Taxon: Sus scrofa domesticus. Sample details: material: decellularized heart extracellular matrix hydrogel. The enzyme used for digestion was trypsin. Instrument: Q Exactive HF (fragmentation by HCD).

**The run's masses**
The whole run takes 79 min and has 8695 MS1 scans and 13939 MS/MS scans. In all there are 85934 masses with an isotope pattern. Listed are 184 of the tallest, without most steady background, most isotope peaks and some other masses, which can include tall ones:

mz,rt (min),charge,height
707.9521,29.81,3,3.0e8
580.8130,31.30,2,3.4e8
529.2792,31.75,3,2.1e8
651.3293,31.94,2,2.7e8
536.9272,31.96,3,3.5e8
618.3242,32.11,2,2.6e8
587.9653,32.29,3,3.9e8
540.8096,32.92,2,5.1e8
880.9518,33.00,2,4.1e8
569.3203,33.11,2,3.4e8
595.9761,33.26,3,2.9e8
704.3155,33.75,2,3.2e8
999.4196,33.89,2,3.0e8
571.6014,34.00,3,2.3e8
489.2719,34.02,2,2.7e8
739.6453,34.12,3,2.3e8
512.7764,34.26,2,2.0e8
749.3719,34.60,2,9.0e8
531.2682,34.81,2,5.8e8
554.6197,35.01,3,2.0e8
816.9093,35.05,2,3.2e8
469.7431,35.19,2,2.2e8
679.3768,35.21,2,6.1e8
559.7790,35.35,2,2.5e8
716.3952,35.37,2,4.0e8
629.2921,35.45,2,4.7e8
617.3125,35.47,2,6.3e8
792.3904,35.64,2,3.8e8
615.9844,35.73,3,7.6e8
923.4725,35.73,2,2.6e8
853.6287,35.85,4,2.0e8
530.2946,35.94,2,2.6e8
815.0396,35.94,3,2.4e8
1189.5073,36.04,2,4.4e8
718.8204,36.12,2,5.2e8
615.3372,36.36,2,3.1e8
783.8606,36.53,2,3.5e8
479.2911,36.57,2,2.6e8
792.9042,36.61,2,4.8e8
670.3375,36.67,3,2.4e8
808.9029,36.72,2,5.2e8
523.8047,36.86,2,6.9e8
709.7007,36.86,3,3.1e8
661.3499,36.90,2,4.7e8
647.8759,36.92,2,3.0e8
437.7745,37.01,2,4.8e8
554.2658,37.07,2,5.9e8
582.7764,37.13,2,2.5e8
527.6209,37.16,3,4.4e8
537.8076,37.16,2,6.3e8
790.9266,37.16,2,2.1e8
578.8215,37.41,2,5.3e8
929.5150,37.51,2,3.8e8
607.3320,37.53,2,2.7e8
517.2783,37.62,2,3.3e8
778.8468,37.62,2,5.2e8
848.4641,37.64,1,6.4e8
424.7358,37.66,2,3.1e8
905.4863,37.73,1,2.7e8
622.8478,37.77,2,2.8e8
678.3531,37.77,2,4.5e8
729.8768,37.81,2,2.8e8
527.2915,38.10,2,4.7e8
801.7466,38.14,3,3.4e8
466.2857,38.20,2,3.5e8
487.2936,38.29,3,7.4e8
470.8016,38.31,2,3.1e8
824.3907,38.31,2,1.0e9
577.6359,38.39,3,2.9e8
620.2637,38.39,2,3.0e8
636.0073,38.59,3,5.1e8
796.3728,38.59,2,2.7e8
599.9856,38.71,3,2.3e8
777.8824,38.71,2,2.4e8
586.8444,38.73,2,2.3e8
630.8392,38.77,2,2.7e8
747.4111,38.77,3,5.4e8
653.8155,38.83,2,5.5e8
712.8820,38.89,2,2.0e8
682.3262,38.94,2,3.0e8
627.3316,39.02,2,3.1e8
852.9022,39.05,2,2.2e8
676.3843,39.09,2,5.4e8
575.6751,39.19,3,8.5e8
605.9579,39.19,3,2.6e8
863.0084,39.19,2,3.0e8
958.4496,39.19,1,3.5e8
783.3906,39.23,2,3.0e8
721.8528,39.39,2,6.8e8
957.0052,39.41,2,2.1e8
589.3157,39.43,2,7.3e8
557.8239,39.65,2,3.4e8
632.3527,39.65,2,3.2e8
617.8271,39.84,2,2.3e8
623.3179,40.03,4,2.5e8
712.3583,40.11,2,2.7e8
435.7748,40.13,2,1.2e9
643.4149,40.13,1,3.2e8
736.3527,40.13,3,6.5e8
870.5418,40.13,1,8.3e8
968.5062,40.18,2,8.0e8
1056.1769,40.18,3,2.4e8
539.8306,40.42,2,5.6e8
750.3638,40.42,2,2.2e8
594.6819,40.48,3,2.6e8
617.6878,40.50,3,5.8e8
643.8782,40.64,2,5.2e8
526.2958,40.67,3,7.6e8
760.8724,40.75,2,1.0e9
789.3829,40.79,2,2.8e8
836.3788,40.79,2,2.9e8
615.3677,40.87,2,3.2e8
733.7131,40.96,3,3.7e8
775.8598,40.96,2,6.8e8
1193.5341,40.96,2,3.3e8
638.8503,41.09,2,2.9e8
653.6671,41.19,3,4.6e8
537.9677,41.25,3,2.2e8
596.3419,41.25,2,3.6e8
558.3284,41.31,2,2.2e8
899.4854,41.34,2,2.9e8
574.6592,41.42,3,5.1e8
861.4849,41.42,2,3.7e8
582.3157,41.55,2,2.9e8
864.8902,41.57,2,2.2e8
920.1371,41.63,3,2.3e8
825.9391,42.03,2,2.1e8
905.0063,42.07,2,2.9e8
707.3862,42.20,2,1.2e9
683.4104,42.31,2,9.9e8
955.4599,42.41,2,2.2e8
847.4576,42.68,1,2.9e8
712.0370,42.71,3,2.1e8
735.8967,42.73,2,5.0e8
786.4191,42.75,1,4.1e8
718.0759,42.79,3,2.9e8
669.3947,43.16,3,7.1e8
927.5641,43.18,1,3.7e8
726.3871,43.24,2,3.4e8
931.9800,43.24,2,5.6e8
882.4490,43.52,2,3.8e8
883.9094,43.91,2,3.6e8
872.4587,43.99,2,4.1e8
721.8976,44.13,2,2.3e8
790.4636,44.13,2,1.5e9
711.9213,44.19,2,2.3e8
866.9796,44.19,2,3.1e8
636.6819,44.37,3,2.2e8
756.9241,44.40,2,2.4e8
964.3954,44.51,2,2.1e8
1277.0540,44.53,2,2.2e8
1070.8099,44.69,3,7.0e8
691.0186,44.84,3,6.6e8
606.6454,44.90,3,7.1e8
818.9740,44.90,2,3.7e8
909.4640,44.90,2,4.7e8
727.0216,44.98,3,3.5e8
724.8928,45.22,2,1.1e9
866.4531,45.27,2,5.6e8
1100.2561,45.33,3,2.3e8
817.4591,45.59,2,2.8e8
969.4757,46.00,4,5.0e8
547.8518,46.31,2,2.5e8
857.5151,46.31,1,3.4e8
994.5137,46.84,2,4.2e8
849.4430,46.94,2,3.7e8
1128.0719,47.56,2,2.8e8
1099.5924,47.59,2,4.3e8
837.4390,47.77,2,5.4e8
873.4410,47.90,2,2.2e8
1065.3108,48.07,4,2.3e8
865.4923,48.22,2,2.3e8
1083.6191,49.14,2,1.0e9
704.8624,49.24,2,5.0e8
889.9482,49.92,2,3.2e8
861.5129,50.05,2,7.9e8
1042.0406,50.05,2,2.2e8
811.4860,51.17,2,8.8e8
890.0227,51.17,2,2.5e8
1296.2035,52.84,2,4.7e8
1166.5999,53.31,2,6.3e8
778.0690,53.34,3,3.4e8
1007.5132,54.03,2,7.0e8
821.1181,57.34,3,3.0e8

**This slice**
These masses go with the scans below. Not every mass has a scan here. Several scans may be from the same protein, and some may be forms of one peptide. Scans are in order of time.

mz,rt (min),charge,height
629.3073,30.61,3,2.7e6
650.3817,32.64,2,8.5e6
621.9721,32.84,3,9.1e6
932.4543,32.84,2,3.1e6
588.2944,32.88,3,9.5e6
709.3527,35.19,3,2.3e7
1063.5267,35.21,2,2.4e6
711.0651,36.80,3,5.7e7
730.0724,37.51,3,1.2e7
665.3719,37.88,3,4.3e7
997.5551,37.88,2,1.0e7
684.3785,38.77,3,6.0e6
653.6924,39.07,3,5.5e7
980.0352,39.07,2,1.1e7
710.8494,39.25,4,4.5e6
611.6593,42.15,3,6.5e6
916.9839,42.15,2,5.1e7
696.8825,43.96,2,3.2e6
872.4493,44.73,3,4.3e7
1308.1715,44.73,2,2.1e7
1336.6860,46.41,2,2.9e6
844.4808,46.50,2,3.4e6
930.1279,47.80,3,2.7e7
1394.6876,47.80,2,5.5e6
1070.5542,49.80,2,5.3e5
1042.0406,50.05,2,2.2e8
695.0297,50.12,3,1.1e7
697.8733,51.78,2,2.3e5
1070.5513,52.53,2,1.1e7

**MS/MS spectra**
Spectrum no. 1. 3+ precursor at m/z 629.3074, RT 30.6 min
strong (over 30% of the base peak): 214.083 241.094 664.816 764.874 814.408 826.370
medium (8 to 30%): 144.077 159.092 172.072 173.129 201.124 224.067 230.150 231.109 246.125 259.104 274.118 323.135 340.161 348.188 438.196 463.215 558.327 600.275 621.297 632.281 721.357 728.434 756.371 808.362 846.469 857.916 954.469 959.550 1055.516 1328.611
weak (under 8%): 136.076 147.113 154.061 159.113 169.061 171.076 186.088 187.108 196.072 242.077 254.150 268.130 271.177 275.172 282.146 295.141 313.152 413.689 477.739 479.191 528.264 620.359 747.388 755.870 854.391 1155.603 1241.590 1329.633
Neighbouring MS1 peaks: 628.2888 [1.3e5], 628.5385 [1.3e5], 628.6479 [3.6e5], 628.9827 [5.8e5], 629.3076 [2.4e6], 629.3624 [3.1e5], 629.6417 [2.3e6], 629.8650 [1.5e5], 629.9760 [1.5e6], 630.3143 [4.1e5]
Fragment assignments: 147.113 y1 | 348.188 y4 | 463.215 y5 | 600.275 y6 | 826.370 y8 | 413.689 y8^2 | 954.469 y9 | 477.739 y9^2 | 1055.516 y10 | 528.264 y10^2 | 1241.590 y11 | 621.297 y11^2 | 664.816 y12^2 | 721.357 y13^2 | 764.874 y14^2 | 814.408 y15^2 | 172.072 b1 | 259.104 b2 | 808.362 y8-18 | 755.870 y14-18^2 | 241.094 b2-18 | 242.077 b2-17 | 340.161 b3-18 | 144.077 a1 | 231.109 a2 | 159.113 internal SV-28 | 173.129 internal SL-28 | 187.108 internal SV | 201.124 internal SL | 230.150 internal TK | 246.125 internal SW-28 | 274.118 internal SW | 479.191 internal PEHD | 159.092 W immonium
Assignment: [Carbamidomethyl]-NSVSLSWTKPEHDGGSK
Match confidence: probable

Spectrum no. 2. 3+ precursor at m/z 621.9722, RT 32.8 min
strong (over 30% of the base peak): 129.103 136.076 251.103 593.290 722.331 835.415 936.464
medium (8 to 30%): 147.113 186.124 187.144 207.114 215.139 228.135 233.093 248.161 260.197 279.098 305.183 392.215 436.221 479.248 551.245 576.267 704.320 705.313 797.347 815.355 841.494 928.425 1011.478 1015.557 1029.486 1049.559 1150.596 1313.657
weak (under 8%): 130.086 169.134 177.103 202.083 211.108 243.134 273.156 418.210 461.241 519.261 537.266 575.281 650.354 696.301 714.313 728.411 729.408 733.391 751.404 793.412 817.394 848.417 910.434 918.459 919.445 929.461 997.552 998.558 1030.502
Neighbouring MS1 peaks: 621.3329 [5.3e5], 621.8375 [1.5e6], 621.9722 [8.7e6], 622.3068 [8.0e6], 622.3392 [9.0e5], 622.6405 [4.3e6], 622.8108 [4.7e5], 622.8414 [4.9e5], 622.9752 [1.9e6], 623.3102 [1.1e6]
Fragment assignments: 147.113 y1 | 248.161 y2 | 305.183 y3 | 392.215 y4 | 479.248 y5 | 593.290 y6 | 722.331 y7 | 835.415 y8 | 418.210 y8^2 | 936.464 y9 | 1049.559 y10 | 1150.596 y11 | 1313.657 y12 | 793.412 y15^2 | 279.098 b2 | 551.245 b5 | 714.313 b6 | 815.355 b7 | 1029.486 b9 | 129.103 y1-18 | 130.086 y1-17 | 461.241 y5-18 | 575.281 y6-18 | 576.267 y6-17 | 704.320 y7-18 | 705.313 y7-17 | 918.459 y9-18 | 919.445 y9-17 | 696.301 b6-18 | 797.347 b7-18 | 910.434 b8-18 | 1011.478 b9-18 | 251.103 a2 | 186.124 internal GK | 187.144 internal TL-28 | 202.083 internal NS | 215.139 internal TL | 243.134 internal LE | 273.156 internal SGK | 436.221 internal SGKY | 136.076 Y immonium
Assignment: YDSGKYTLTLENSSGTK
Match confidence: secure

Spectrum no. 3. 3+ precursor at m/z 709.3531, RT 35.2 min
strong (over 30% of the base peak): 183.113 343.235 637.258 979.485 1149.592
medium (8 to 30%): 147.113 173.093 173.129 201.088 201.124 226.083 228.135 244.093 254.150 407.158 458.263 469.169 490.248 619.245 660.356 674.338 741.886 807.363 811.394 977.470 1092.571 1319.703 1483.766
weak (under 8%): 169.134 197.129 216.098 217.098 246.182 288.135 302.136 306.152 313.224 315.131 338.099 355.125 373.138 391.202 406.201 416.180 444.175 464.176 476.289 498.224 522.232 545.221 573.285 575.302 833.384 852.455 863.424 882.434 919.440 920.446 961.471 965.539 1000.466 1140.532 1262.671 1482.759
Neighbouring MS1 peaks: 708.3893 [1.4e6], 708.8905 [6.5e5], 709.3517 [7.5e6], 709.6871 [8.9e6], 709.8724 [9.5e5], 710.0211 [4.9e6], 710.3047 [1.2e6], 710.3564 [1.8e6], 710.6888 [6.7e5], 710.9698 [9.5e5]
Fragment assignments: 147.113 y1 | 246.182 y2 | 343.235 y3 | 458.263 y4 | 573.285 y5 | 674.338 y6 | 811.394 y7 | 406.201 y7^2 | 882.434 y8 | 979.485 y9 | 490.248 y9^2 | 1092.571 y10 | 1149.592 y11 | 575.302 y11^2 | 1262.671 y12 | 1319.703 y13 | 660.356 y13^2 | 1482.759 y14 | 741.886 y14^2 | 863.424 y16^2 | 201.124 b2 | 807.363 b7 | 977.470 b9 | 961.471 y9-18 | 919.440 y17-17^2 | 183.113 b2-18 | 254.150 b3-18 | 498.224 b5-17 | 173.129 a2 | 169.134 internal PV-28 | 173.093 internal TA | 197.129 internal PV | 201.088 internal AE | 216.098 internal EN-28 | 226.083 internal EN-18 | 228.135 internal GIG | 244.093 internal EN | 302.136 internal TAE | 315.131 internal AEN | 355.125 internal ENE-18 | 373.138 internal ENE | 391.202 internal YGIG | 407.158 internal NEY | 416.180 internal TAEN | 444.175 internal AENE | 464.176 internal NEYG | 469.169 internal HTDD | 522.232 internal PAHTD | 637.258 internal PAHTDD | 1483.766 y14 13C
Assignment: VTAENEYGIGLPAHTDDPVK
Match confidence: secure

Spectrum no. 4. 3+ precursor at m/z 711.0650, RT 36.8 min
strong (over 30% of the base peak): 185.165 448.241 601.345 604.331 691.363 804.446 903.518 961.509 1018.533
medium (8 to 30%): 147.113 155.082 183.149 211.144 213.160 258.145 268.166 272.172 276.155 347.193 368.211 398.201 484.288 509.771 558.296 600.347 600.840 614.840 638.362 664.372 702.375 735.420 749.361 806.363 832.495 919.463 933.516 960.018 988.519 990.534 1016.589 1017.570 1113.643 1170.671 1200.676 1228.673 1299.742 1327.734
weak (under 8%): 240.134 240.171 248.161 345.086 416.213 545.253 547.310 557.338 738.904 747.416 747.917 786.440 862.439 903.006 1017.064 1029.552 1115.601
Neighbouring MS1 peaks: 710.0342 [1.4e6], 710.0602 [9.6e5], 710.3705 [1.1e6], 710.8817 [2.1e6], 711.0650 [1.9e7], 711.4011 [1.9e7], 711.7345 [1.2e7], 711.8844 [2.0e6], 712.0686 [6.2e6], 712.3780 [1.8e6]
Fragment assignments: 147.113 y1 | 276.155 y2 | 347.193 y3 | 448.241 y4 | 547.310 y5 | 604.331 y6 | 691.363 y7 | 804.446 y8 | 903.518 y9 | 1113.643 y11 | 1170.671 y12 | 747.416 y15^2 | 960.018 y19^2 | 213.160 b2 | 484.288 b4 | 638.362 b6 | 735.420 b7 | 368.211 b7^2 | 961.509 b9 | 1018.533 b10 | 509.771 b10^2 | 558.296 b11^2 | 1228.673 b12 | 614.840 b12^2 | 1327.734 b13 | 664.372 b13^2 | 258.145 y2-18 | 786.440 y8-18 | 738.904 y15-17^2 | 185.165 a2 | 933.516 a9 | 990.534 a10 | 1200.676 a12 | 1299.742 a13 | 155.082 internal PG | 183.149 internal PI-28 | 211.144 internal PI | 268.166 internal GPI | 747.917 y15^2 13C
Assignment: VLDRPGPPEGPIVISGVTAEK
Match confidence: secure

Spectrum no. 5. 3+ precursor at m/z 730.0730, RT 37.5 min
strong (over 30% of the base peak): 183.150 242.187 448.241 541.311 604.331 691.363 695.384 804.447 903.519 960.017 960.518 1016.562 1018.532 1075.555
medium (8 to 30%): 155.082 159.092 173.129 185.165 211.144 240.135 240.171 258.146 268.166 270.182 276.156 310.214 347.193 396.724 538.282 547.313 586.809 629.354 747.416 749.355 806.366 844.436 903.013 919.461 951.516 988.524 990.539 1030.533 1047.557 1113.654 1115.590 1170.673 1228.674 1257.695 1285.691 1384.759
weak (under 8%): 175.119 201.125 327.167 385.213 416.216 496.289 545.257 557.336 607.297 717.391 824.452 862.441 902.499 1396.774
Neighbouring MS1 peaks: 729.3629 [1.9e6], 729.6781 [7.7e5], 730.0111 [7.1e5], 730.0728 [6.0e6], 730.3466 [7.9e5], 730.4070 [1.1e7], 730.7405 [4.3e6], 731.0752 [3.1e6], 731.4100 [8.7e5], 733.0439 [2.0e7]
Relative to scan 4, the neutral mass is about 57.02 Da heavier. The peaks in common include scan 4's y6, y7, y8, y9, y11, y12, y15^2 and y19^2. Shifted by that mass, divided by the ion's charge: scan 4's b2 to 270.182, b4 to 541.311, b6 to 695.384, b7^2 to 396.724, b9 to 1018.532.
Fragment assignments: 276.156 y2 | 347.193 y3 | 448.241 y4 | 547.313 y5 | 604.331 y6 | 691.363 y7 | 804.447 y8 | 903.519 y9 | 1113.654 y11 | 557.336 y11^2 | 1170.673 y12 | 1396.774 y14 | 747.416 y15^2 | 824.452 y17^2 | 902.499 y18^2 | 960.017 y19^2 | 1016.562 y20^2 | 270.182 b2 | 385.213 b3 | 541.311 b4 | 695.384 b6 | 396.724 b7^2 | 1018.532 b9 | 1075.555 b10 | 538.282 b10^2 | 586.809 b11^2 | 1285.691 b12 | 1384.759 b13 | 258.146 y2-18 | 242.187 a2 | 990.539 a9 | 1047.557 a10 | 1257.695 a12 | 155.082 internal PG | 173.129 internal IS-28 | 183.150 internal PI-28 | 201.125 internal IS | 211.144 internal PI | 268.166 internal GPI | 310.214 internal PIV | 960.518 y19^2 13C
Assignment: [Carbamidomethyl]-VLDRPGPPEGPIVISGVTAEK
Match confidence: favoured

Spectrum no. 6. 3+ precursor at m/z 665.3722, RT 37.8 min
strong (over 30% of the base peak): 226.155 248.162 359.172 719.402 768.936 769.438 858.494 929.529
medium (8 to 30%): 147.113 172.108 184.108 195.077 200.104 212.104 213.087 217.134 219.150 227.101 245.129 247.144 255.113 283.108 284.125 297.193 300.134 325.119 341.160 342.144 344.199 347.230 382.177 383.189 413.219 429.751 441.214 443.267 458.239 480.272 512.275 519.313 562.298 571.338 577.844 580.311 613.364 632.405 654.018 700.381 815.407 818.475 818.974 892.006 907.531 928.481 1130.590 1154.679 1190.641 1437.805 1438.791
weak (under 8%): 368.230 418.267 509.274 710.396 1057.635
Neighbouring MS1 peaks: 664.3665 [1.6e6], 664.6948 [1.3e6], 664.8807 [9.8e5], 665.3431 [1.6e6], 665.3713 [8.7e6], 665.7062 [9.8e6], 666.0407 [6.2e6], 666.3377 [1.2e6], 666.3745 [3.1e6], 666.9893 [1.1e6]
Fragment assignments: 147.113 y1 | 248.162 y2 | 347.230 y3 | 418.267 y4 | 519.313 y5 | 632.405 y6 | 858.494 y8 | 429.751 y8^2 | 929.529 y9 | 1057.635 y10 | 1154.679 y11 | 577.844 y11^2 | 613.364 y12^2 | 1437.805 y14 | 719.402 y14^2 | 768.936 y15^2 | 818.475 y16^2 | 892.006 y17^2 | 212.104 b2 | 359.172 b3 | 458.239 b4 | 710.396 y14-18^2 | 195.077 b2-17 | 341.160 b3-18 | 342.144 b3-17 | 441.214 b4-17 | 184.108 a2 | 213.087 internal PD | 217.134 internal PF-28 | 219.150 internal FV-28 | 226.155 internal PK | 227.101 internal PE | 245.129 internal PF | 247.144 internal FV | 284.125 internal PDA | 297.193 internal APK | 344.199 internal PFV | 368.230 internal APKA | 443.267 internal PFVV | 509.274 internal PDAPK | 512.275 internal PEITA | 580.311 internal PDAPKA | 769.438 y15^2 13C | 818.974 y16^2 13C
Assignment: NPFVVPDAPKAPEITAVTK
Match confidence: secure

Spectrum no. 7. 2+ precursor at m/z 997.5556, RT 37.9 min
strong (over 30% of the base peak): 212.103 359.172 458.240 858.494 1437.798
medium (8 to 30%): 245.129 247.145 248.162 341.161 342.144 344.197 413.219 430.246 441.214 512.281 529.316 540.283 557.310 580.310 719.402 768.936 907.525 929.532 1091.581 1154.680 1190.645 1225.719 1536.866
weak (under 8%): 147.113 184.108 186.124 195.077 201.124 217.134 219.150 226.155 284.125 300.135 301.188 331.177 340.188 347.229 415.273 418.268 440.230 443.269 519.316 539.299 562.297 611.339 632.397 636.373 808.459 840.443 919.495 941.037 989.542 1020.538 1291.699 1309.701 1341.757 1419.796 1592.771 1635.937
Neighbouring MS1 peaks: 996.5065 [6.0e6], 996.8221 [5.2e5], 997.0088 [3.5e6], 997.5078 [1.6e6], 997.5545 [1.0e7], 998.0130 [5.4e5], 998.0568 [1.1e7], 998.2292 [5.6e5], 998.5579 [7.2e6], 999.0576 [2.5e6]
The same neutral mass as scan 6, at another charge and at about the same time. The peaks in common include that scan's y5, y6, y8, y9, y11, y14, y14^2 and y15^2.
Fragment assignments: 147.113 y1 | 248.162 y2 | 347.229 y3 | 418.268 y4 | 519.316 y5 | 632.397 y6 | 858.494 y8 | 929.532 y9 | 529.316 y10^2 | 1154.680 y11 | 1225.719 y12 | 1437.798 y14 | 719.402 y14^2 | 1536.866 y15 | 768.936 y15^2 | 1635.937 y16 | 212.103 b2 | 359.172 b3 | 458.240 b4 | 557.310 b5 | 1419.796 y14-18 | 195.077 b2-17 | 341.161 b3-18 | 342.144 b3-17 | 440.230 b4-18 | 441.214 b4-17 | 539.299 b5-18 | 540.283 b5-17 | 184.108 a2 | 331.177 a3 | 430.246 a4 | 201.124 internal VT | 217.134 internal PF-28 | 219.150 internal FV-28 | 226.155 internal PK | 245.129 internal PF | 247.145 internal FV | 284.125 internal PDA | 340.188 internal PEI | 344.197 internal PFV | 443.269 internal PFVV | 580.310 internal PDAPKA | 611.339 internal PEITAV | 636.373 internal PKAPEI
Assignment: NPFVVPDAPKAPEITAVTK
Match confidence: secure

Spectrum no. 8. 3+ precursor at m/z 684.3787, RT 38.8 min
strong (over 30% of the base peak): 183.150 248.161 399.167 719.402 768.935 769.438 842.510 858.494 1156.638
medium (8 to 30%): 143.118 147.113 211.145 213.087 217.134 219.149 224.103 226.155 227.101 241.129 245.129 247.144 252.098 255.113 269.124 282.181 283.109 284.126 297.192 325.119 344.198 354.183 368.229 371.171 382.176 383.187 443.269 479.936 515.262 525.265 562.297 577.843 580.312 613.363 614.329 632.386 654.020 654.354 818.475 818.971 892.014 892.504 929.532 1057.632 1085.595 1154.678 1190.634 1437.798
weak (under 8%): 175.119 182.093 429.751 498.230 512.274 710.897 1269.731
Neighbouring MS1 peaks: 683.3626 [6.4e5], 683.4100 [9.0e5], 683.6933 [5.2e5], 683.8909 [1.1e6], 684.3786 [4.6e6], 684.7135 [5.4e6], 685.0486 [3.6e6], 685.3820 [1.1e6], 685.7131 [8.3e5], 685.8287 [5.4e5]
Fragment assignments: none made
Assignment: none found

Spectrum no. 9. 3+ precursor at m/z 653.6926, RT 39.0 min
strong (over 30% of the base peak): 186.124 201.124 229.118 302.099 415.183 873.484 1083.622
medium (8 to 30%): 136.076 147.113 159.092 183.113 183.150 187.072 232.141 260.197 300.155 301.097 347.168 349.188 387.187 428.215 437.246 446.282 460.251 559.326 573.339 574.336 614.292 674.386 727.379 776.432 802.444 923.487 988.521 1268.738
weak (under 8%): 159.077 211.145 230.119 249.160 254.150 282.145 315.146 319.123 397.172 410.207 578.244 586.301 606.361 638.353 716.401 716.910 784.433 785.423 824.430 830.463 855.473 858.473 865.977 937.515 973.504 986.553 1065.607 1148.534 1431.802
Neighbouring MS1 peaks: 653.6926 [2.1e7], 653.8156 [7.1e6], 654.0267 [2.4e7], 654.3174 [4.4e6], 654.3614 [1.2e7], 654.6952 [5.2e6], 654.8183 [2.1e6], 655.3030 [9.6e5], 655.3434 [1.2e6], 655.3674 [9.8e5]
Fragment assignments: 147.113 y1 | 260.197 y2 | 574.336 y4 | 776.432 y6 | 873.484 y7 | 437.246 y7^2 | 1083.622 y9 | 606.361 y10^2 | 1268.738 y11 | 1431.802 y12 | 716.401 y12^2 | 830.463 y14^2 | 865.977 y15^2 | 923.487 y16^2 | 229.118 b2 | 300.155 b3 | 415.183 b4 | 973.504 b9 | 855.473 y7-18 | 1065.607 y9-18 | 282.145 b3-18 | 397.172 b4-18 | 201.124 a2 | 387.187 a4 | 183.150 internal PI-28 | 186.124 internal GK | 187.072 internal DA | 211.145 internal PI | 302.099 internal DAD | 315.146 internal QW | 349.188 internal YGK | 428.215 internal PTTQ | 614.292 internal PTTQW | 638.353 internal PIPTTQ | 727.379 internal PTTQWI | 136.076 Y immonium | 159.092 W immonium
Assignment: IDADIYGKPIPTTQWIK
Match confidence: secure
Likely co-fragmented peptide: GTC[Carbamidomethyl]WQTIIDGR, charge 2, m/z 653.82; its peaks: 159.077 b2 | 232.141 y2 | 347.168 y3 | 460.251 y4 | 573.339 y5 | 674.386 y6 | 802.444 y7 | 988.521 y8

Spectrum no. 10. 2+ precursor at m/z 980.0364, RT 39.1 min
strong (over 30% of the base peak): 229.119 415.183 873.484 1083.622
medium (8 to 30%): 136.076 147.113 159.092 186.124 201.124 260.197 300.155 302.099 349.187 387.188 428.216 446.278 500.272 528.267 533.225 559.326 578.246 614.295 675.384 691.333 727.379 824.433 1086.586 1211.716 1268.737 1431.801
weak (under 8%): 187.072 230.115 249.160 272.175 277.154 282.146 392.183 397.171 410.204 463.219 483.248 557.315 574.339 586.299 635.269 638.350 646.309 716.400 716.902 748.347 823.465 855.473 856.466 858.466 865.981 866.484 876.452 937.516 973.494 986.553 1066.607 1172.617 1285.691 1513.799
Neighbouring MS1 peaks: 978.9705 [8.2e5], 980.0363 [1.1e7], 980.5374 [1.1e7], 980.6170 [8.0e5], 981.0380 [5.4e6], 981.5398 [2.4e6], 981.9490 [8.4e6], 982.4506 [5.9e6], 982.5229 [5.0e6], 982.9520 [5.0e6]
The same neutral mass as scan 9, in a different charge state and at about the same time. The peaks in common include scan 9's y2, y4, y7, y9, y11, y12, y12^2 and y15^2.
Fragment assignments: 147.113 y1 | 260.197 y2 | 446.278 y3 | 574.339 y4 | 675.384 y5 | 873.484 y7 | 1083.622 y9 | 1211.716 y10 | 1268.737 y11 | 1431.801 y12 | 716.400 y12^2 | 865.981 y15^2 | 229.119 b2 | 300.155 b3 | 415.183 b4 | 528.267 b5 | 691.333 b6 | 748.347 b7 | 876.452 b8 | 973.494 b9 | 1086.586 b10 | 1513.799 b14 | 557.315 y4-17 | 855.473 y7-18 | 856.466 y7-17 | 282.146 b3-18 | 397.171 b4-18 | 201.124 a2 | 387.188 a4 | 500.272 a5 | 186.124 internal GK | 187.072 internal DA | 230.115 internal TQ | 249.160 internal IY-28 | 277.154 internal IY | 302.099 internal DAD | 349.187 internal YGK | 392.183 internal DIY | 428.216 internal PTTQ | 463.219 internal ADIY | 614.295 internal PTTQW | 638.350 internal PIPTTQ | 727.379 internal PTTQWI | 136.076 Y immonium | 159.092 W immonium | 716.902 y12^2 13C | 866.484 y15^2 13C
Assignment: IDADIYGKPIPTTQWIK
Match confidence: secure

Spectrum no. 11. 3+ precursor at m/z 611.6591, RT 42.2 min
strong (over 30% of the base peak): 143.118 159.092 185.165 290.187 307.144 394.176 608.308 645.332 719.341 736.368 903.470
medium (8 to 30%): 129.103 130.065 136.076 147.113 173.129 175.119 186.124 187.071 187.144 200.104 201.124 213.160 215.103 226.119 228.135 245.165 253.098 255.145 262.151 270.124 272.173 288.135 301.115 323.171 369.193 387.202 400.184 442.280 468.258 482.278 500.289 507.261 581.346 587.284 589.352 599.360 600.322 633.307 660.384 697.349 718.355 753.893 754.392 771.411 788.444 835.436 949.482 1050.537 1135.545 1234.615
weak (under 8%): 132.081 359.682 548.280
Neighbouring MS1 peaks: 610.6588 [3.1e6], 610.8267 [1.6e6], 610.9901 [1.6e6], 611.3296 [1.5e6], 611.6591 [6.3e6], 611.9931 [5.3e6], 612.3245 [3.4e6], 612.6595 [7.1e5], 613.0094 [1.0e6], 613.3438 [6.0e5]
Fragment assignments: 147.113 y1 | 307.144 y2 | 394.176 y3 | 507.261 y4 | 608.308 y5 | 736.368 y6 | 835.436 y7 | 949.482 y8 | 1135.545 y10 | 1234.615 y11 | 213.160 b2 | 500.289 b4 | 599.360 b5 | 129.103 y1-18 | 718.355 y6-18 | 719.341 y6-17 | 359.682 y6-18^2 | 482.278 b4-18 | 581.346 b5-18 | 185.165 a2 | 173.129 internal TV-28 | 187.071 internal DA | 201.124 internal TV | 215.103 internal VD | 228.135 internal VQ | 270.124 internal WT-18 | 288.135 internal WT | 301.115 internal DAN | 369.193 internal VWT-18 | 387.202 internal VWT | 400.184 internal VDAN | 159.092 W immonium
Assignment: LVWTVVDANVQTLSC[Carbamidomethyl]K
Match confidence: secure

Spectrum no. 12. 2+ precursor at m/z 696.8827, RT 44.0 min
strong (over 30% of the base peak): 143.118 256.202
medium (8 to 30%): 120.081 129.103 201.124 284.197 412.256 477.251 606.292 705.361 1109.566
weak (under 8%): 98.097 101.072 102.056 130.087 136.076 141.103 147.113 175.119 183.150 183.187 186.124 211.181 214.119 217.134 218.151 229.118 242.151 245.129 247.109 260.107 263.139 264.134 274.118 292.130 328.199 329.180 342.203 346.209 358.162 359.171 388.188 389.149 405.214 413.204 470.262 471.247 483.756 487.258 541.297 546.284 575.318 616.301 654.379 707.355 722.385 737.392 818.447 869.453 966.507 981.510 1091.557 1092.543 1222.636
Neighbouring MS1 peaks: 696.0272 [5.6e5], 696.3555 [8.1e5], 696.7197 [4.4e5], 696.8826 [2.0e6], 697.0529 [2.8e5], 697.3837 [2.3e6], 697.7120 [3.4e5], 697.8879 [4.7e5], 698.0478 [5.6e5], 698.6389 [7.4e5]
Fragment assignments: 147.113 y1 | 218.151 y2 | 346.209 y3 | 477.251 y4 | 606.292 y5 | 705.361 y6 | 818.447 y7 | 981.510 y8 | 1109.566 y9 | 284.197 b2 | 412.256 b3 | 575.318 b4 | 129.103 y1-18 | 130.087 y1-17 | 201.124 y2-17 | 328.199 y3-18 | 329.180 y3-17 | 1091.557 y9-18 | 1092.543 y9-17 | 546.284 y9-18^2 | 143.118 a1 | 256.202 a2 | 229.118 internal VE | 242.151 internal IQ | 260.107 internal MQ | 264.134 internal QY-28 | 292.130 internal QY | 342.203 internal IVE | 389.149 internal EMQ | 405.214 internal IQY | 101.072 Q immonium | 102.056 E immonium | 136.076 Y immonium
Assignment: [Carbamidomethyl]-IIQYIVEMQAK
Match confidence: favoured

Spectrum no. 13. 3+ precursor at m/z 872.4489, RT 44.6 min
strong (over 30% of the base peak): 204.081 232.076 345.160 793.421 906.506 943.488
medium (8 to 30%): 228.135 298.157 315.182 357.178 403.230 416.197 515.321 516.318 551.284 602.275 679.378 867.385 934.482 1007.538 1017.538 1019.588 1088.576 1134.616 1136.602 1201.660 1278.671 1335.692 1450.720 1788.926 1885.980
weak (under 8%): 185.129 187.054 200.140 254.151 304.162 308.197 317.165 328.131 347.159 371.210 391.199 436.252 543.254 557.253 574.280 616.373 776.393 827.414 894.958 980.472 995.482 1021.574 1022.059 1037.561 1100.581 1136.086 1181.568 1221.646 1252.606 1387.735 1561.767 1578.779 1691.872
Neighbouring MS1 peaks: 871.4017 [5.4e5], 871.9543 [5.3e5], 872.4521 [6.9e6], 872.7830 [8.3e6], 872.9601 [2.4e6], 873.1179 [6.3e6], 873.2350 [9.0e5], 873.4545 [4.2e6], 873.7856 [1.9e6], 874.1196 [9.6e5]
Fragment assignments: 304.162 y2 | 403.230 y3 | 516.318 y4 | 679.378 y5 | 793.421 y6 | 906.506 y7 | 1019.588 y8 | 1134.616 y9 | 1221.646 y10 | 1278.671 y11 | 1335.692 y12 | 1450.720 y13 | 1578.779 y14 | 1691.872 y15 | 1788.926 y16 | 894.958 y16^2 | 1885.980 y17 | 943.488 y17^2 | 1007.538 y18^2 | 1100.581 y19^2 | 1136.086 y20^2 | 232.076 b2 | 345.160 b3 | 416.197 b4 | 602.275 b5 | 1037.561 b9 | 776.393 y6-17 | 934.482 y17-18^2 | 357.178 b6-17^2 | 204.081 a2 | 317.165 a3 | 574.280 a5 | 185.129 internal AL | 308.197 internal PPL | 315.182 internal WK | 371.210 internal LAW | 391.199 internal INY | 551.284 internal PPLQD
Assignment: C[Carbamidomethyl]ALAWKPPLQDGGSDIINYIVER
Match confidence: secure
Likely co-fragmented peptide: NLEWIAGGTWTPSALK, charge 2, m/z 872.46; its peaks: 228.135 b2 | 515.321 y5 | 543.254 b4 | 1017.538 y10 | 1088.576 y11 | 1201.660 y12 | 1387.735 y13

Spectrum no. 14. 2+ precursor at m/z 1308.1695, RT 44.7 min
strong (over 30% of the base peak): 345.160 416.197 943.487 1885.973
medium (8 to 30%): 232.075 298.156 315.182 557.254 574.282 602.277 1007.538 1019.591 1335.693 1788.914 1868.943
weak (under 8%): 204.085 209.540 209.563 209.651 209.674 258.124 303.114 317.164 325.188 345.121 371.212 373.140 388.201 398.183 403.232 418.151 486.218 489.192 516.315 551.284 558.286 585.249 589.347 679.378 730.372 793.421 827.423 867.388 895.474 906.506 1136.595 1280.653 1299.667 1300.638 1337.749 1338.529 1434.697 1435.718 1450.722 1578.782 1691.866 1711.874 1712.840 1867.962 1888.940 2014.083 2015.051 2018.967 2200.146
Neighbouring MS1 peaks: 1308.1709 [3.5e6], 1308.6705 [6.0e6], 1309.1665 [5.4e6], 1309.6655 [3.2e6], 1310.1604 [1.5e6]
Same neutral mass as scan 13, in a different charge state and at about the same time. Shared peaks include that scan's y12, y13, y14, y15, y16, y17, y17^2 and y18^2.
Fragment assignments: 403.232 y3 | 516.315 y4 | 679.378 y5 | 793.421 y6 | 906.506 y7 | 1019.591 y8 | 1335.693 y12 | 1450.722 y13 | 1578.782 y14 | 1691.866 y15 | 1788.914 y16 | 1885.973 y17 | 943.487 y17^2 | 1007.538 y18^2 | 2200.146 y19 | 232.075 b2 | 345.160 b3 | 416.197 b4 | 602.277 b5 | 730.372 b6 | 827.423 b7 | 1280.653 b11 | 1867.962 y17-18 | 1868.943 y17-17 | 398.183 b4-18 | 317.164 a3 | 388.201 a4 | 574.282 a5 | 1299.667 precursor-17^2 | 258.124 internal AW | 315.182 internal WK | 551.284 internal PPLQD
Assignment: C[Carbamidomethyl]ALAWKPPLQDGGSDIINYIVER
Match confidence: secure

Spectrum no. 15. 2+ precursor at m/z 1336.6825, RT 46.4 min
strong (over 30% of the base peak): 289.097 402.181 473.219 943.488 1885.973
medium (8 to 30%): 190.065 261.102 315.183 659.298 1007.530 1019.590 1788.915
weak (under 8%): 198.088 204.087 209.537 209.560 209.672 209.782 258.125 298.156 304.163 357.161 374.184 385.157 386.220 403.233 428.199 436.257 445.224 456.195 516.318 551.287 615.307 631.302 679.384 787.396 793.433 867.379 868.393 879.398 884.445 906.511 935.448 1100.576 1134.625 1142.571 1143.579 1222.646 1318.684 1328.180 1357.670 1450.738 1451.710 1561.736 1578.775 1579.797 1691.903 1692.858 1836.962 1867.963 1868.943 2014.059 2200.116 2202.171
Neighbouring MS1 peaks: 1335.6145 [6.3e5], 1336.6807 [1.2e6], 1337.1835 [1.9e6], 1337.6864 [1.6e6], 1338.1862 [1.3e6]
Against scan 13, this peptide measures about 57.03 Da heavier. Recurring here: that scan's y9, y13, y14, y16, y17, y17^2, y18^2 and y19^2. Shifted by that mass: that scan's b2 to 289.097, b3 to 402.181, b4 to 473.219, b5 to 659.298.
Fragment assignments: 304.163 y2 | 403.233 y3 | 516.318 y4 | 679.384 y5 | 793.433 y6 | 906.511 y7 | 1019.590 y8 | 1134.625 y9 | 1450.738 y13 | 1578.775 y14 | 1788.915 y16 | 1885.973 y17 | 943.488 y17^2 | 2014.059 y18 | 1007.530 y18^2 | 2200.116 y19 | 1100.576 y19^2 | 289.097 b2 | 402.181 b3 | 473.219 b4 | 659.298 b5 | 787.396 b6 | 884.445 b7 | 1222.646 b10 | 1451.710 b13 | 1318.684 y12-17 | 1561.736 y14-17 | 1867.963 y17-18 | 1868.943 y17-17 | 190.065 a1 | 261.102 a2 | 374.184 a3 | 445.224 a4 | 631.302 a5 | 1328.180 precursor-17^2 | 258.125 internal AW | 315.183 internal WK | 386.220 internal AWK | 436.257 internal PPLQ | 551.287 internal PPLQD
Assignment: [Carbamidomethyl]-C[Carbamidomethyl]ALAWKPPLQDGGSDIINYIVER
Match confidence: favoured

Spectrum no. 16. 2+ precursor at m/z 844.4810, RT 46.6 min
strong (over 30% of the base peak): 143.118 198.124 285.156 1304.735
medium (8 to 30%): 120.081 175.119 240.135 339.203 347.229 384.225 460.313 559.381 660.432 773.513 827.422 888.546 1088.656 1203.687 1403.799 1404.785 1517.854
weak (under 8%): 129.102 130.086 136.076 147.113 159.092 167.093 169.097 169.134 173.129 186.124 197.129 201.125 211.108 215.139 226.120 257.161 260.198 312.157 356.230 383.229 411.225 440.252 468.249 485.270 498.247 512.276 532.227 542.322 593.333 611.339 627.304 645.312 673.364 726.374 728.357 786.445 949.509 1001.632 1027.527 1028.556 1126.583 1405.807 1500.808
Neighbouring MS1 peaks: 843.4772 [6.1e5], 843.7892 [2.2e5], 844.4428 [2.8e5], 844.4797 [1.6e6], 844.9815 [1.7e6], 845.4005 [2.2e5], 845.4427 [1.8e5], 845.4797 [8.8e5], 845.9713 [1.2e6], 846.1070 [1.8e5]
Fragment assignments: 147.113 y1 | 260.198 y2 | 347.229 y3 | 460.313 y4 | 559.381 y5 | 660.432 y6 | 773.513 y7 | 888.546 y8 | 1001.632 y9 | 1088.656 y10 | 1203.687 y11 | 1304.735 y12 | 1403.799 y13 | 1517.854 y14 | 285.156 b2 | 384.225 b3 | 485.270 b4 | 129.102 y1-18 | 130.086 y1-17 | 593.333 y11-18^2 | 1500.808 y14-17 | 468.249 b4-17 | 143.118 a1 | 257.161 a2 | 356.230 a3 | 173.129 internal VT-28 | 197.129 internal LT-18 | 201.125 internal VT | 215.139 internal LT
Assignment: [Carbamidomethyl]-INVTDSLDLTVLSIK
Match confidence: probable

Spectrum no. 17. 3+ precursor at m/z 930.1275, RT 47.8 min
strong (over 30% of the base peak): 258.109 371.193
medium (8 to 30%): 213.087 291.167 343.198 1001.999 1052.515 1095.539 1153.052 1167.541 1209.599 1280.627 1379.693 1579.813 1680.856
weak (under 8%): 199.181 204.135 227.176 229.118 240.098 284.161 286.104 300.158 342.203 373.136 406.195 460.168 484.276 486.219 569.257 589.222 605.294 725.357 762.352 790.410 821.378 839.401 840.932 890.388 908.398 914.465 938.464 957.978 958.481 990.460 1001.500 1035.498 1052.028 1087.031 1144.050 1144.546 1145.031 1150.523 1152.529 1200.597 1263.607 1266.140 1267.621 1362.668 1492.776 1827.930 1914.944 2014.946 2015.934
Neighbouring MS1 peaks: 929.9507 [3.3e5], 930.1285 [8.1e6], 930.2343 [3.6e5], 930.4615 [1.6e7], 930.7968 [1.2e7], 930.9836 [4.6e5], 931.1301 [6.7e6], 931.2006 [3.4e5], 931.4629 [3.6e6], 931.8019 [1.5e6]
Fragment assignments: 204.135 y2 | 291.167 y3 | 406.195 y4 | 569.257 y5 | 725.357 y6 | 839.401 y7 | 938.464 y8 | 1052.515 y9 | 1167.541 y10 | 1280.627 y11 | 1379.693 y12 | 1492.776 y13 | 1579.813 y14 | 790.410 y14^2 | 1680.856 y15 | 840.932 y15^2 | 1827.930 y16 | 914.465 y16^2 | 1914.944 y17 | 957.978 y17^2 | 1001.500 y18^2 | 1052.028 y19^2 | 1095.539 y20^2 | 1153.052 y21^2 | 1209.599 y22^2 | 1266.140 y23^2 | 258.109 b3 | 371.193 b4 | 484.276 b5 | 1150.523 y10-17 | 1263.607 y11-17 | 1362.668 y12-17 | 1087.031 y20-17^2 | 1144.050 y21-18^2 | 1144.546 y21-17^2 | 1200.597 y22-18^2 | 240.098 b3-18 | 343.198 a4 | 199.181 internal II-28 | 227.176 internal II | 229.118 internal ID | 342.203 internal IID | 958.481 y17^2 13C | 1001.999 y18^2 13C
Assignment: DAAIIDSTSSFTSLVLDNVNRYDSGK
Match confidence: secure

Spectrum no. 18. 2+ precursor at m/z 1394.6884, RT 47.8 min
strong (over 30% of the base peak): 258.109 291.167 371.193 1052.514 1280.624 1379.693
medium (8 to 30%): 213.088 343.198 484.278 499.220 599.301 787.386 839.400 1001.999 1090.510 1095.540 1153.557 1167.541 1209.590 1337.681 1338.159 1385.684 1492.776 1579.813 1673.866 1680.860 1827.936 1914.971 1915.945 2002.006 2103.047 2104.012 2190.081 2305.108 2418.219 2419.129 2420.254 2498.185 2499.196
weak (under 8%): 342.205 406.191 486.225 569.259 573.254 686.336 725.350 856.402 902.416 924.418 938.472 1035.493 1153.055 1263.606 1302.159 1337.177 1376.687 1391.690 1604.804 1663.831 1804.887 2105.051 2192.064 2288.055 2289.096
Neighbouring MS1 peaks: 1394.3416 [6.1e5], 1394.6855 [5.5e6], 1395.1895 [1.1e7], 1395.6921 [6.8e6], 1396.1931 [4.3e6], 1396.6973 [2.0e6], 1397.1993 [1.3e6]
Same neutral mass as scan 17, in a different charge state and at about the same time. The peaks in common include that scan's y13, y14, y15, y16, y17, y20^2, y21^2 and y22^2.
Fragment assignments: 291.167 y3 | 406.191 y4 | 569.259 y5 | 725.350 y6 | 839.400 y7 | 938.472 y8 | 1052.514 y9 | 1167.541 y10 | 1280.624 y11 | 1379.693 y12 | 1492.776 y13 | 1579.813 y14 | 1680.860 y15 | 1827.936 y16 | 1914.971 y17 | 2002.006 y18 | 2103.047 y19 | 2190.081 y20 | 1095.540 y20^2 | 2305.108 y21 | 1153.055 y21^2 | 1209.590 y22^2 | 1337.177 y25^2 | 258.109 b3 | 371.193 b4 | 484.278 b5 | 599.301 b6 | 686.336 b7 | 787.386 b8 | 2498.185 b23 | 1035.493 y9-17 | 1263.606 y11-17 | 1663.831 y15-17 | 2288.055 y21-17 | 856.402 b9-18 | 1090.510 b11-18 | 1391.690 b14-18 | 343.198 a4 | 1385.684 precursor-18^2 | 342.205 internal IID | 1153.557 y21^2 13C | 1337.681 y25^2 13C | 2499.196 b23 13C
Assignment: DAAIIDSTSSFTSLVLDNVNRYDSGK
Match confidence: secure

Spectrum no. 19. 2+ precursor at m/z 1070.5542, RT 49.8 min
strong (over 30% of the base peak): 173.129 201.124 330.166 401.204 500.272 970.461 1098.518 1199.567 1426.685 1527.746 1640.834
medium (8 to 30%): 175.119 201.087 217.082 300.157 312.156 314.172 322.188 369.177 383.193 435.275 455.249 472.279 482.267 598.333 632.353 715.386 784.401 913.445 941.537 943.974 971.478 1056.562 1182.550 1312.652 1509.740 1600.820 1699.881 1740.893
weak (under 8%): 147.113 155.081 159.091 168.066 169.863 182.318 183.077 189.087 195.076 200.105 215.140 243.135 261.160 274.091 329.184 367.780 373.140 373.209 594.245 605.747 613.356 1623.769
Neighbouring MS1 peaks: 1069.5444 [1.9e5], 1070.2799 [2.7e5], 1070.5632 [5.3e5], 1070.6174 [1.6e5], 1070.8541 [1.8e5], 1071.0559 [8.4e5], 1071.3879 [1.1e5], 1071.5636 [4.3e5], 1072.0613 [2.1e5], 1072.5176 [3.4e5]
Fragment assignments: 175.119 y1 | 322.188 y2 | 435.275 y3 | 598.333 y4 | 784.401 y5 | 913.445 y6 | 970.461 y7 | 1098.518 y8 | 1199.567 y9 | 1312.652 y10 | 1426.685 y11 | 1527.746 y12 | 1640.834 y13 | 201.124 b2 | 330.166 b3 | 401.204 b4 | 500.272 b5 | 613.356 b6 | 941.537 b9 | 1182.550 y9-17 | 1509.740 y12-18 | 312.156 b3-18 | 383.193 b4-18 | 482.267 b5-18 | 173.129 a2 | 373.209 a4 | 472.279 a5 | 183.077 internal EA-18 | 201.087 internal EA | 215.140 internal IT | 243.135 internal LE | 261.160 internal LF | 300.157 internal EAV | 314.172 internal LEA | 329.184 internal ITN
Assignment: SLEAVITNLTQGEE[Carbamidomethyl]YLFR
Match confidence: probable

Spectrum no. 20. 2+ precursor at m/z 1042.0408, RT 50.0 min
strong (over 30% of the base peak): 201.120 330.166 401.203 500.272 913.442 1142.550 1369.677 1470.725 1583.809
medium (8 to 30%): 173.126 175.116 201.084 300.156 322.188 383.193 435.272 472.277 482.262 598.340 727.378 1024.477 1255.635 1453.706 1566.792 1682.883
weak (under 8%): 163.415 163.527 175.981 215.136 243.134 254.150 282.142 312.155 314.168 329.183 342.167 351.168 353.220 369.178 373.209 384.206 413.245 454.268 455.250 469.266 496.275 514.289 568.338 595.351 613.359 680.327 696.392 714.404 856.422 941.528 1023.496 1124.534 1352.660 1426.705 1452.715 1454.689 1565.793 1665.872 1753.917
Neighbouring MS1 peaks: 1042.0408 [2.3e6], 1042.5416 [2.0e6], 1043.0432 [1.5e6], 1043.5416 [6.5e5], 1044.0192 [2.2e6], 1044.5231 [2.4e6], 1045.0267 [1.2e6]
Against scan 19, this peptide measures about 57.03 Da lighter. The peaks in common include that scan's b3, b4, b5, b6, b9, y2, y3 and y4. Shifted by that mass: scan 19's y5 to 727.378, y6 to 856.422, y7 to 913.442, y9 to 1142.550, y10 to 1255.635.
Fragment assignments: 322.188 y2 | 435.272 y3 | 598.340 y4 | 727.378 y5 | 856.422 y6 | 913.442 y7 | 1142.550 y9 | 1255.635 y10 | 1369.677 y11 | 1470.725 y12 | 1583.809 y13 | 1682.883 y14 | 1753.917 y15 | 330.166 b3 | 401.203 b4 | 500.272 b5 | 613.359 b6 | 714.404 b7 | 941.528 b9 | 1023.496 y8-18 | 1024.477 y8-17 | 1124.534 y9-18 | 1352.660 y11-17 | 1452.715 y12-18 | 1453.706 y12-17 | 1565.793 y13-18 | 1566.792 y13-17 | 312.155 b3-18 | 383.193 b4-18 | 482.262 b5-18 | 595.351 b6-18 | 696.392 b7-18 | 373.209 a4 | 472.277 a5 | 243.134 internal LE | 300.156 internal EAV | 329.183 internal ITN
Assignment: SLEAVITNLTQGEEYLFR
Match confidence: secure

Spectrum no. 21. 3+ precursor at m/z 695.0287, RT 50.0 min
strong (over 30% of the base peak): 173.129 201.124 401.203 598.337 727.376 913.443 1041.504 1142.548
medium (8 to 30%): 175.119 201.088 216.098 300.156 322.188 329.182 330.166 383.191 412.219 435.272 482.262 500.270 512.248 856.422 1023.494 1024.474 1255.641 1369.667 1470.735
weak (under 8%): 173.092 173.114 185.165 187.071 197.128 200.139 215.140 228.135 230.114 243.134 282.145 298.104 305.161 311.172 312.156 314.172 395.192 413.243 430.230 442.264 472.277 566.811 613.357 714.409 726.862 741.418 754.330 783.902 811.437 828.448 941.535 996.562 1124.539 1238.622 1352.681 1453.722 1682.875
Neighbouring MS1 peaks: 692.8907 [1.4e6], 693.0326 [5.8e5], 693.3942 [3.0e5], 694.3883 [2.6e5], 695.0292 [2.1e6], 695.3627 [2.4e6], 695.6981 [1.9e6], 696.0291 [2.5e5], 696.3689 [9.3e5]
Same neutral mass as scan 20, in a different charge state and at about the same time. Recurring here: scan 20's y5, y6, y7, y9, y10, y11, y12 and y14.
Fragment assignments: 175.119 y1 | 322.188 y2 | 435.272 y3 | 598.337 y4 | 727.376 y5 | 856.422 y6 | 913.443 y7 | 1041.504 y8 | 1142.548 y9 | 1255.641 y10 | 1369.667 y11 | 1470.735 y12 | 1682.875 y14 | 201.124 b2 | 330.166 b3 | 401.203 b4 | 500.270 b5 | 613.357 b6 | 714.409 b7 | 828.448 b8 | 941.535 b9 | 305.161 y2-17 | 1023.494 y8-18 | 1024.474 y8-17 | 512.248 y8-18^2 | 1124.539 y9-18 | 1238.622 y10-17 | 726.862 y12-18^2 | 783.902 y13-17^2 | 312.156 b3-18 | 383.191 b4-18 | 482.262 b5-18 | 173.129 a2 | 472.277 a5 | 173.092 internal EA-28 | 187.071 internal GE | 197.128 internal IT-18 | 200.139 internal NL-28 | 201.088 internal EA | 215.140 internal IT | 216.098 internal TN | 228.135 internal NL | 230.114 internal TQ | 243.134 internal LE | 282.145 internal EAV-18 | 300.156 internal EAV | 311.172 internal ITN-18 | 314.172 internal LEA | 329.182 internal ITN | 413.243 internal LEAV | 430.230 internal TNLT | 442.264 internal ITNL
Assignment: SLEAVITNLTQGEEYLFR
Match confidence: secure

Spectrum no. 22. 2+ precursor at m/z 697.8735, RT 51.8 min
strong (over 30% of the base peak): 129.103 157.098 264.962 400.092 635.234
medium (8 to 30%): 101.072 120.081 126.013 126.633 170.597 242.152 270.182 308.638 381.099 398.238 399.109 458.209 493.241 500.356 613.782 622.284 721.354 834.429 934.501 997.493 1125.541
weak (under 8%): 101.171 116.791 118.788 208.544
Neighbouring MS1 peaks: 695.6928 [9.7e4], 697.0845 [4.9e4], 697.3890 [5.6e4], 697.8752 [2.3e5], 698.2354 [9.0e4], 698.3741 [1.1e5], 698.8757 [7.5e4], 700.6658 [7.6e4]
Fragment assignments: 493.241 y4 | 622.284 y5 | 721.354 y6 | 834.429 y7 | 997.493 y8 | 1125.541 y9 | 157.098 b1 | 270.182 b2 | 398.238 b3 | 129.103 a1 | 101.072 Q immonium
Assignment: [Carbamyl]-IIQYIVEM[Oxidation]QAK
Match confidence: probable

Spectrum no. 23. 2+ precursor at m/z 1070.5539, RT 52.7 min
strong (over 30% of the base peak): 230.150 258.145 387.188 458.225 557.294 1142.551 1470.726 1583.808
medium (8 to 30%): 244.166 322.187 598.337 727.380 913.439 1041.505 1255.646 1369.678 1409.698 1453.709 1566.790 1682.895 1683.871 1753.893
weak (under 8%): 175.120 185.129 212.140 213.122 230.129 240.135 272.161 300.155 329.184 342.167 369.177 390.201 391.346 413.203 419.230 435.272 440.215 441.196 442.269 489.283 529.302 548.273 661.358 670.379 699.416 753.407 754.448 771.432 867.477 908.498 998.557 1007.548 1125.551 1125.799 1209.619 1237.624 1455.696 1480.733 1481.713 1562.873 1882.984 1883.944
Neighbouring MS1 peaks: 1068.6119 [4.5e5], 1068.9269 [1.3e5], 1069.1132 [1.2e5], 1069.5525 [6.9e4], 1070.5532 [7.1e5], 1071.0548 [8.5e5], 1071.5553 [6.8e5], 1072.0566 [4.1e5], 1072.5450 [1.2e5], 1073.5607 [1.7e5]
The same precursor as scan 19, but 3 min later. A modification may sit on another residue here, which would move the fragments between the two sites. Shared peaks include scan 19's y1, y2, y3 and y4.
Fragment assignments: 175.120 y1 | 322.187 y2 | 435.272 y3 | 598.337 y4 | 727.380 y5 | 913.439 y7 | 1041.505 y8 | 1142.551 y9 | 1255.646 y10 | 1369.678 y11 | 1470.726 y12 | 1583.808 y13 | 1682.895 y14 | 258.145 b2 | 387.188 b3 | 458.225 b4 | 557.294 b5 | 670.379 b6 | 771.432 b7 | 998.557 b9 | 1237.624 y10-18 | 1453.709 y12-17 | 1566.790 y13-17 | 240.135 b2-18 | 369.177 b3-18 | 440.215 b4-18 | 230.150 a2 | 529.302 a5 | 300.155 internal EAV | 329.184 internal ITN | 442.269 internal ITNL
Assignment: [Carbamidomethyl]-SLEAVITNLTQGEEYLFR
Match confidence: favoured

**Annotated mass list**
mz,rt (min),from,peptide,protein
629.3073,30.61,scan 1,[Carbamidomethyl]-NSVSLSWTKPEHDGGSK,Titin (A0A8D0P1X1)
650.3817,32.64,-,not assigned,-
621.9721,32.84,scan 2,YDSGKYTLTLENSSGTK,Titin (A0A8D0P1X1)
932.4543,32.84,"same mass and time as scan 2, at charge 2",YDSGKYTLTLENSSGTK,Titin (A0A8D0P1X1)
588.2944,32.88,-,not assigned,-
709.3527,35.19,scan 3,VTAENEYGIGLPAHTDDPVK,Titin (A0A8D0P1X1)
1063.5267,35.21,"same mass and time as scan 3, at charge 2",VTAENEYGIGLPAHTDDPVK,Titin (A0A8D0P1X1)
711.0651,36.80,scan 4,VLDRPGPPEGPIVISGVTAEK,Titin (A0A8D0P1X1)
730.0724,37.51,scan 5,[Carbamidomethyl]-VLDRPGPPEGPIVISGVTAEK (uncertain),"Titin (A0A8D0P1X1), if the peptide is right"
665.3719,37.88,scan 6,NPFVVPDAPKAPEITAVTK,Titin (A0A8D0P1X1)
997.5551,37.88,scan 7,NPFVVPDAPKAPEITAVTK,Titin (A0A8D0P1X1)
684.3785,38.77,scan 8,not assigned,-
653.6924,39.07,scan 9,IDADIYGKPIPTTQWIK,Titin (A0A8D0P1X1)
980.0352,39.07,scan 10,IDADIYGKPIPTTQWIK,Titin (A0A8D0P1X1)
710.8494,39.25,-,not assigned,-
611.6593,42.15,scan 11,LVWTVVDANVQTLSC[Carbamidomethyl]K,Titin (A0A8D0P1X1)
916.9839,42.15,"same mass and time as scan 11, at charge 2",LVWTVVDANVQTLSC[Carbamidomethyl]K,Titin (A0A8D0P1X1)
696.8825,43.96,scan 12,[Carbamidomethyl]-IIQYIVEMQAK (uncertain),"Titin (A0A8D0P1X1), if the peptide is right"
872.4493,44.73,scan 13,C[Carbamidomethyl]ALAWKPPLQDGGSDIINYIVER,Titin (A0A8D0P1X1)
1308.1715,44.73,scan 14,C[Carbamidomethyl]ALAWKPPLQDGGSDIINYIVER,Titin (A0A8D0P1X1)
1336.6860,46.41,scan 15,[Carbamidomethyl]-C[Carbamidomethyl]ALAWKPPLQDGGSDIINYIVER (uncertain),"Titin (A0A8D0P1X1), if the peptide is right"
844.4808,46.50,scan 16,[Carbamidomethyl]-INVTDSLDLTVLSIK,Titin (A0A8D0P1X1)
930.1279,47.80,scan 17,DAAIIDSTSSFTSLVLDNVNRYDSGK,Titin (A0A8D0P1X1)
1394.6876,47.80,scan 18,DAAIIDSTSSFTSLVLDNVNRYDSGK,Titin (A0A8D0P1X1)
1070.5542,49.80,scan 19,SLEAVITNLTQGEE[Carbamidomethyl]YLFR,Titin (A0A8D0P1X1)
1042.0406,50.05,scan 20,SLEAVITNLTQGEEYLFR,Titin (A0A8D0P1X1)
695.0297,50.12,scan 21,SLEAVITNLTQGEEYLFR,Titin (A0A8D0P1X1)
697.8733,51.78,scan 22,[Carbamyl]-IIQYIVEM[Oxidation]QAK,Titin (A0A8D0P1X1)
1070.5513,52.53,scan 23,[Carbamidomethyl]-SLEAVITNLTQGEEYLFR (uncertain),"Titin (A0A8D0P1X1), if the peptide is right"

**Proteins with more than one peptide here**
- Scans 1, 2, 3, 4, 6, 7, 9, 10, 11, 13, 14, 16, 17, 18, 19, 20, 21 and 22: 12 peptides of Titin (A0A8D0P1X1). These scans cover residues 16171-16187, 16241-16284, 16290-16305, 16340-16358, 16593-16630, 16715-16734, 16753-16780, 16793-16810 and 16884-16898 of its 27034 residues. Scans 5, 12, 15 and 23 may belong here too.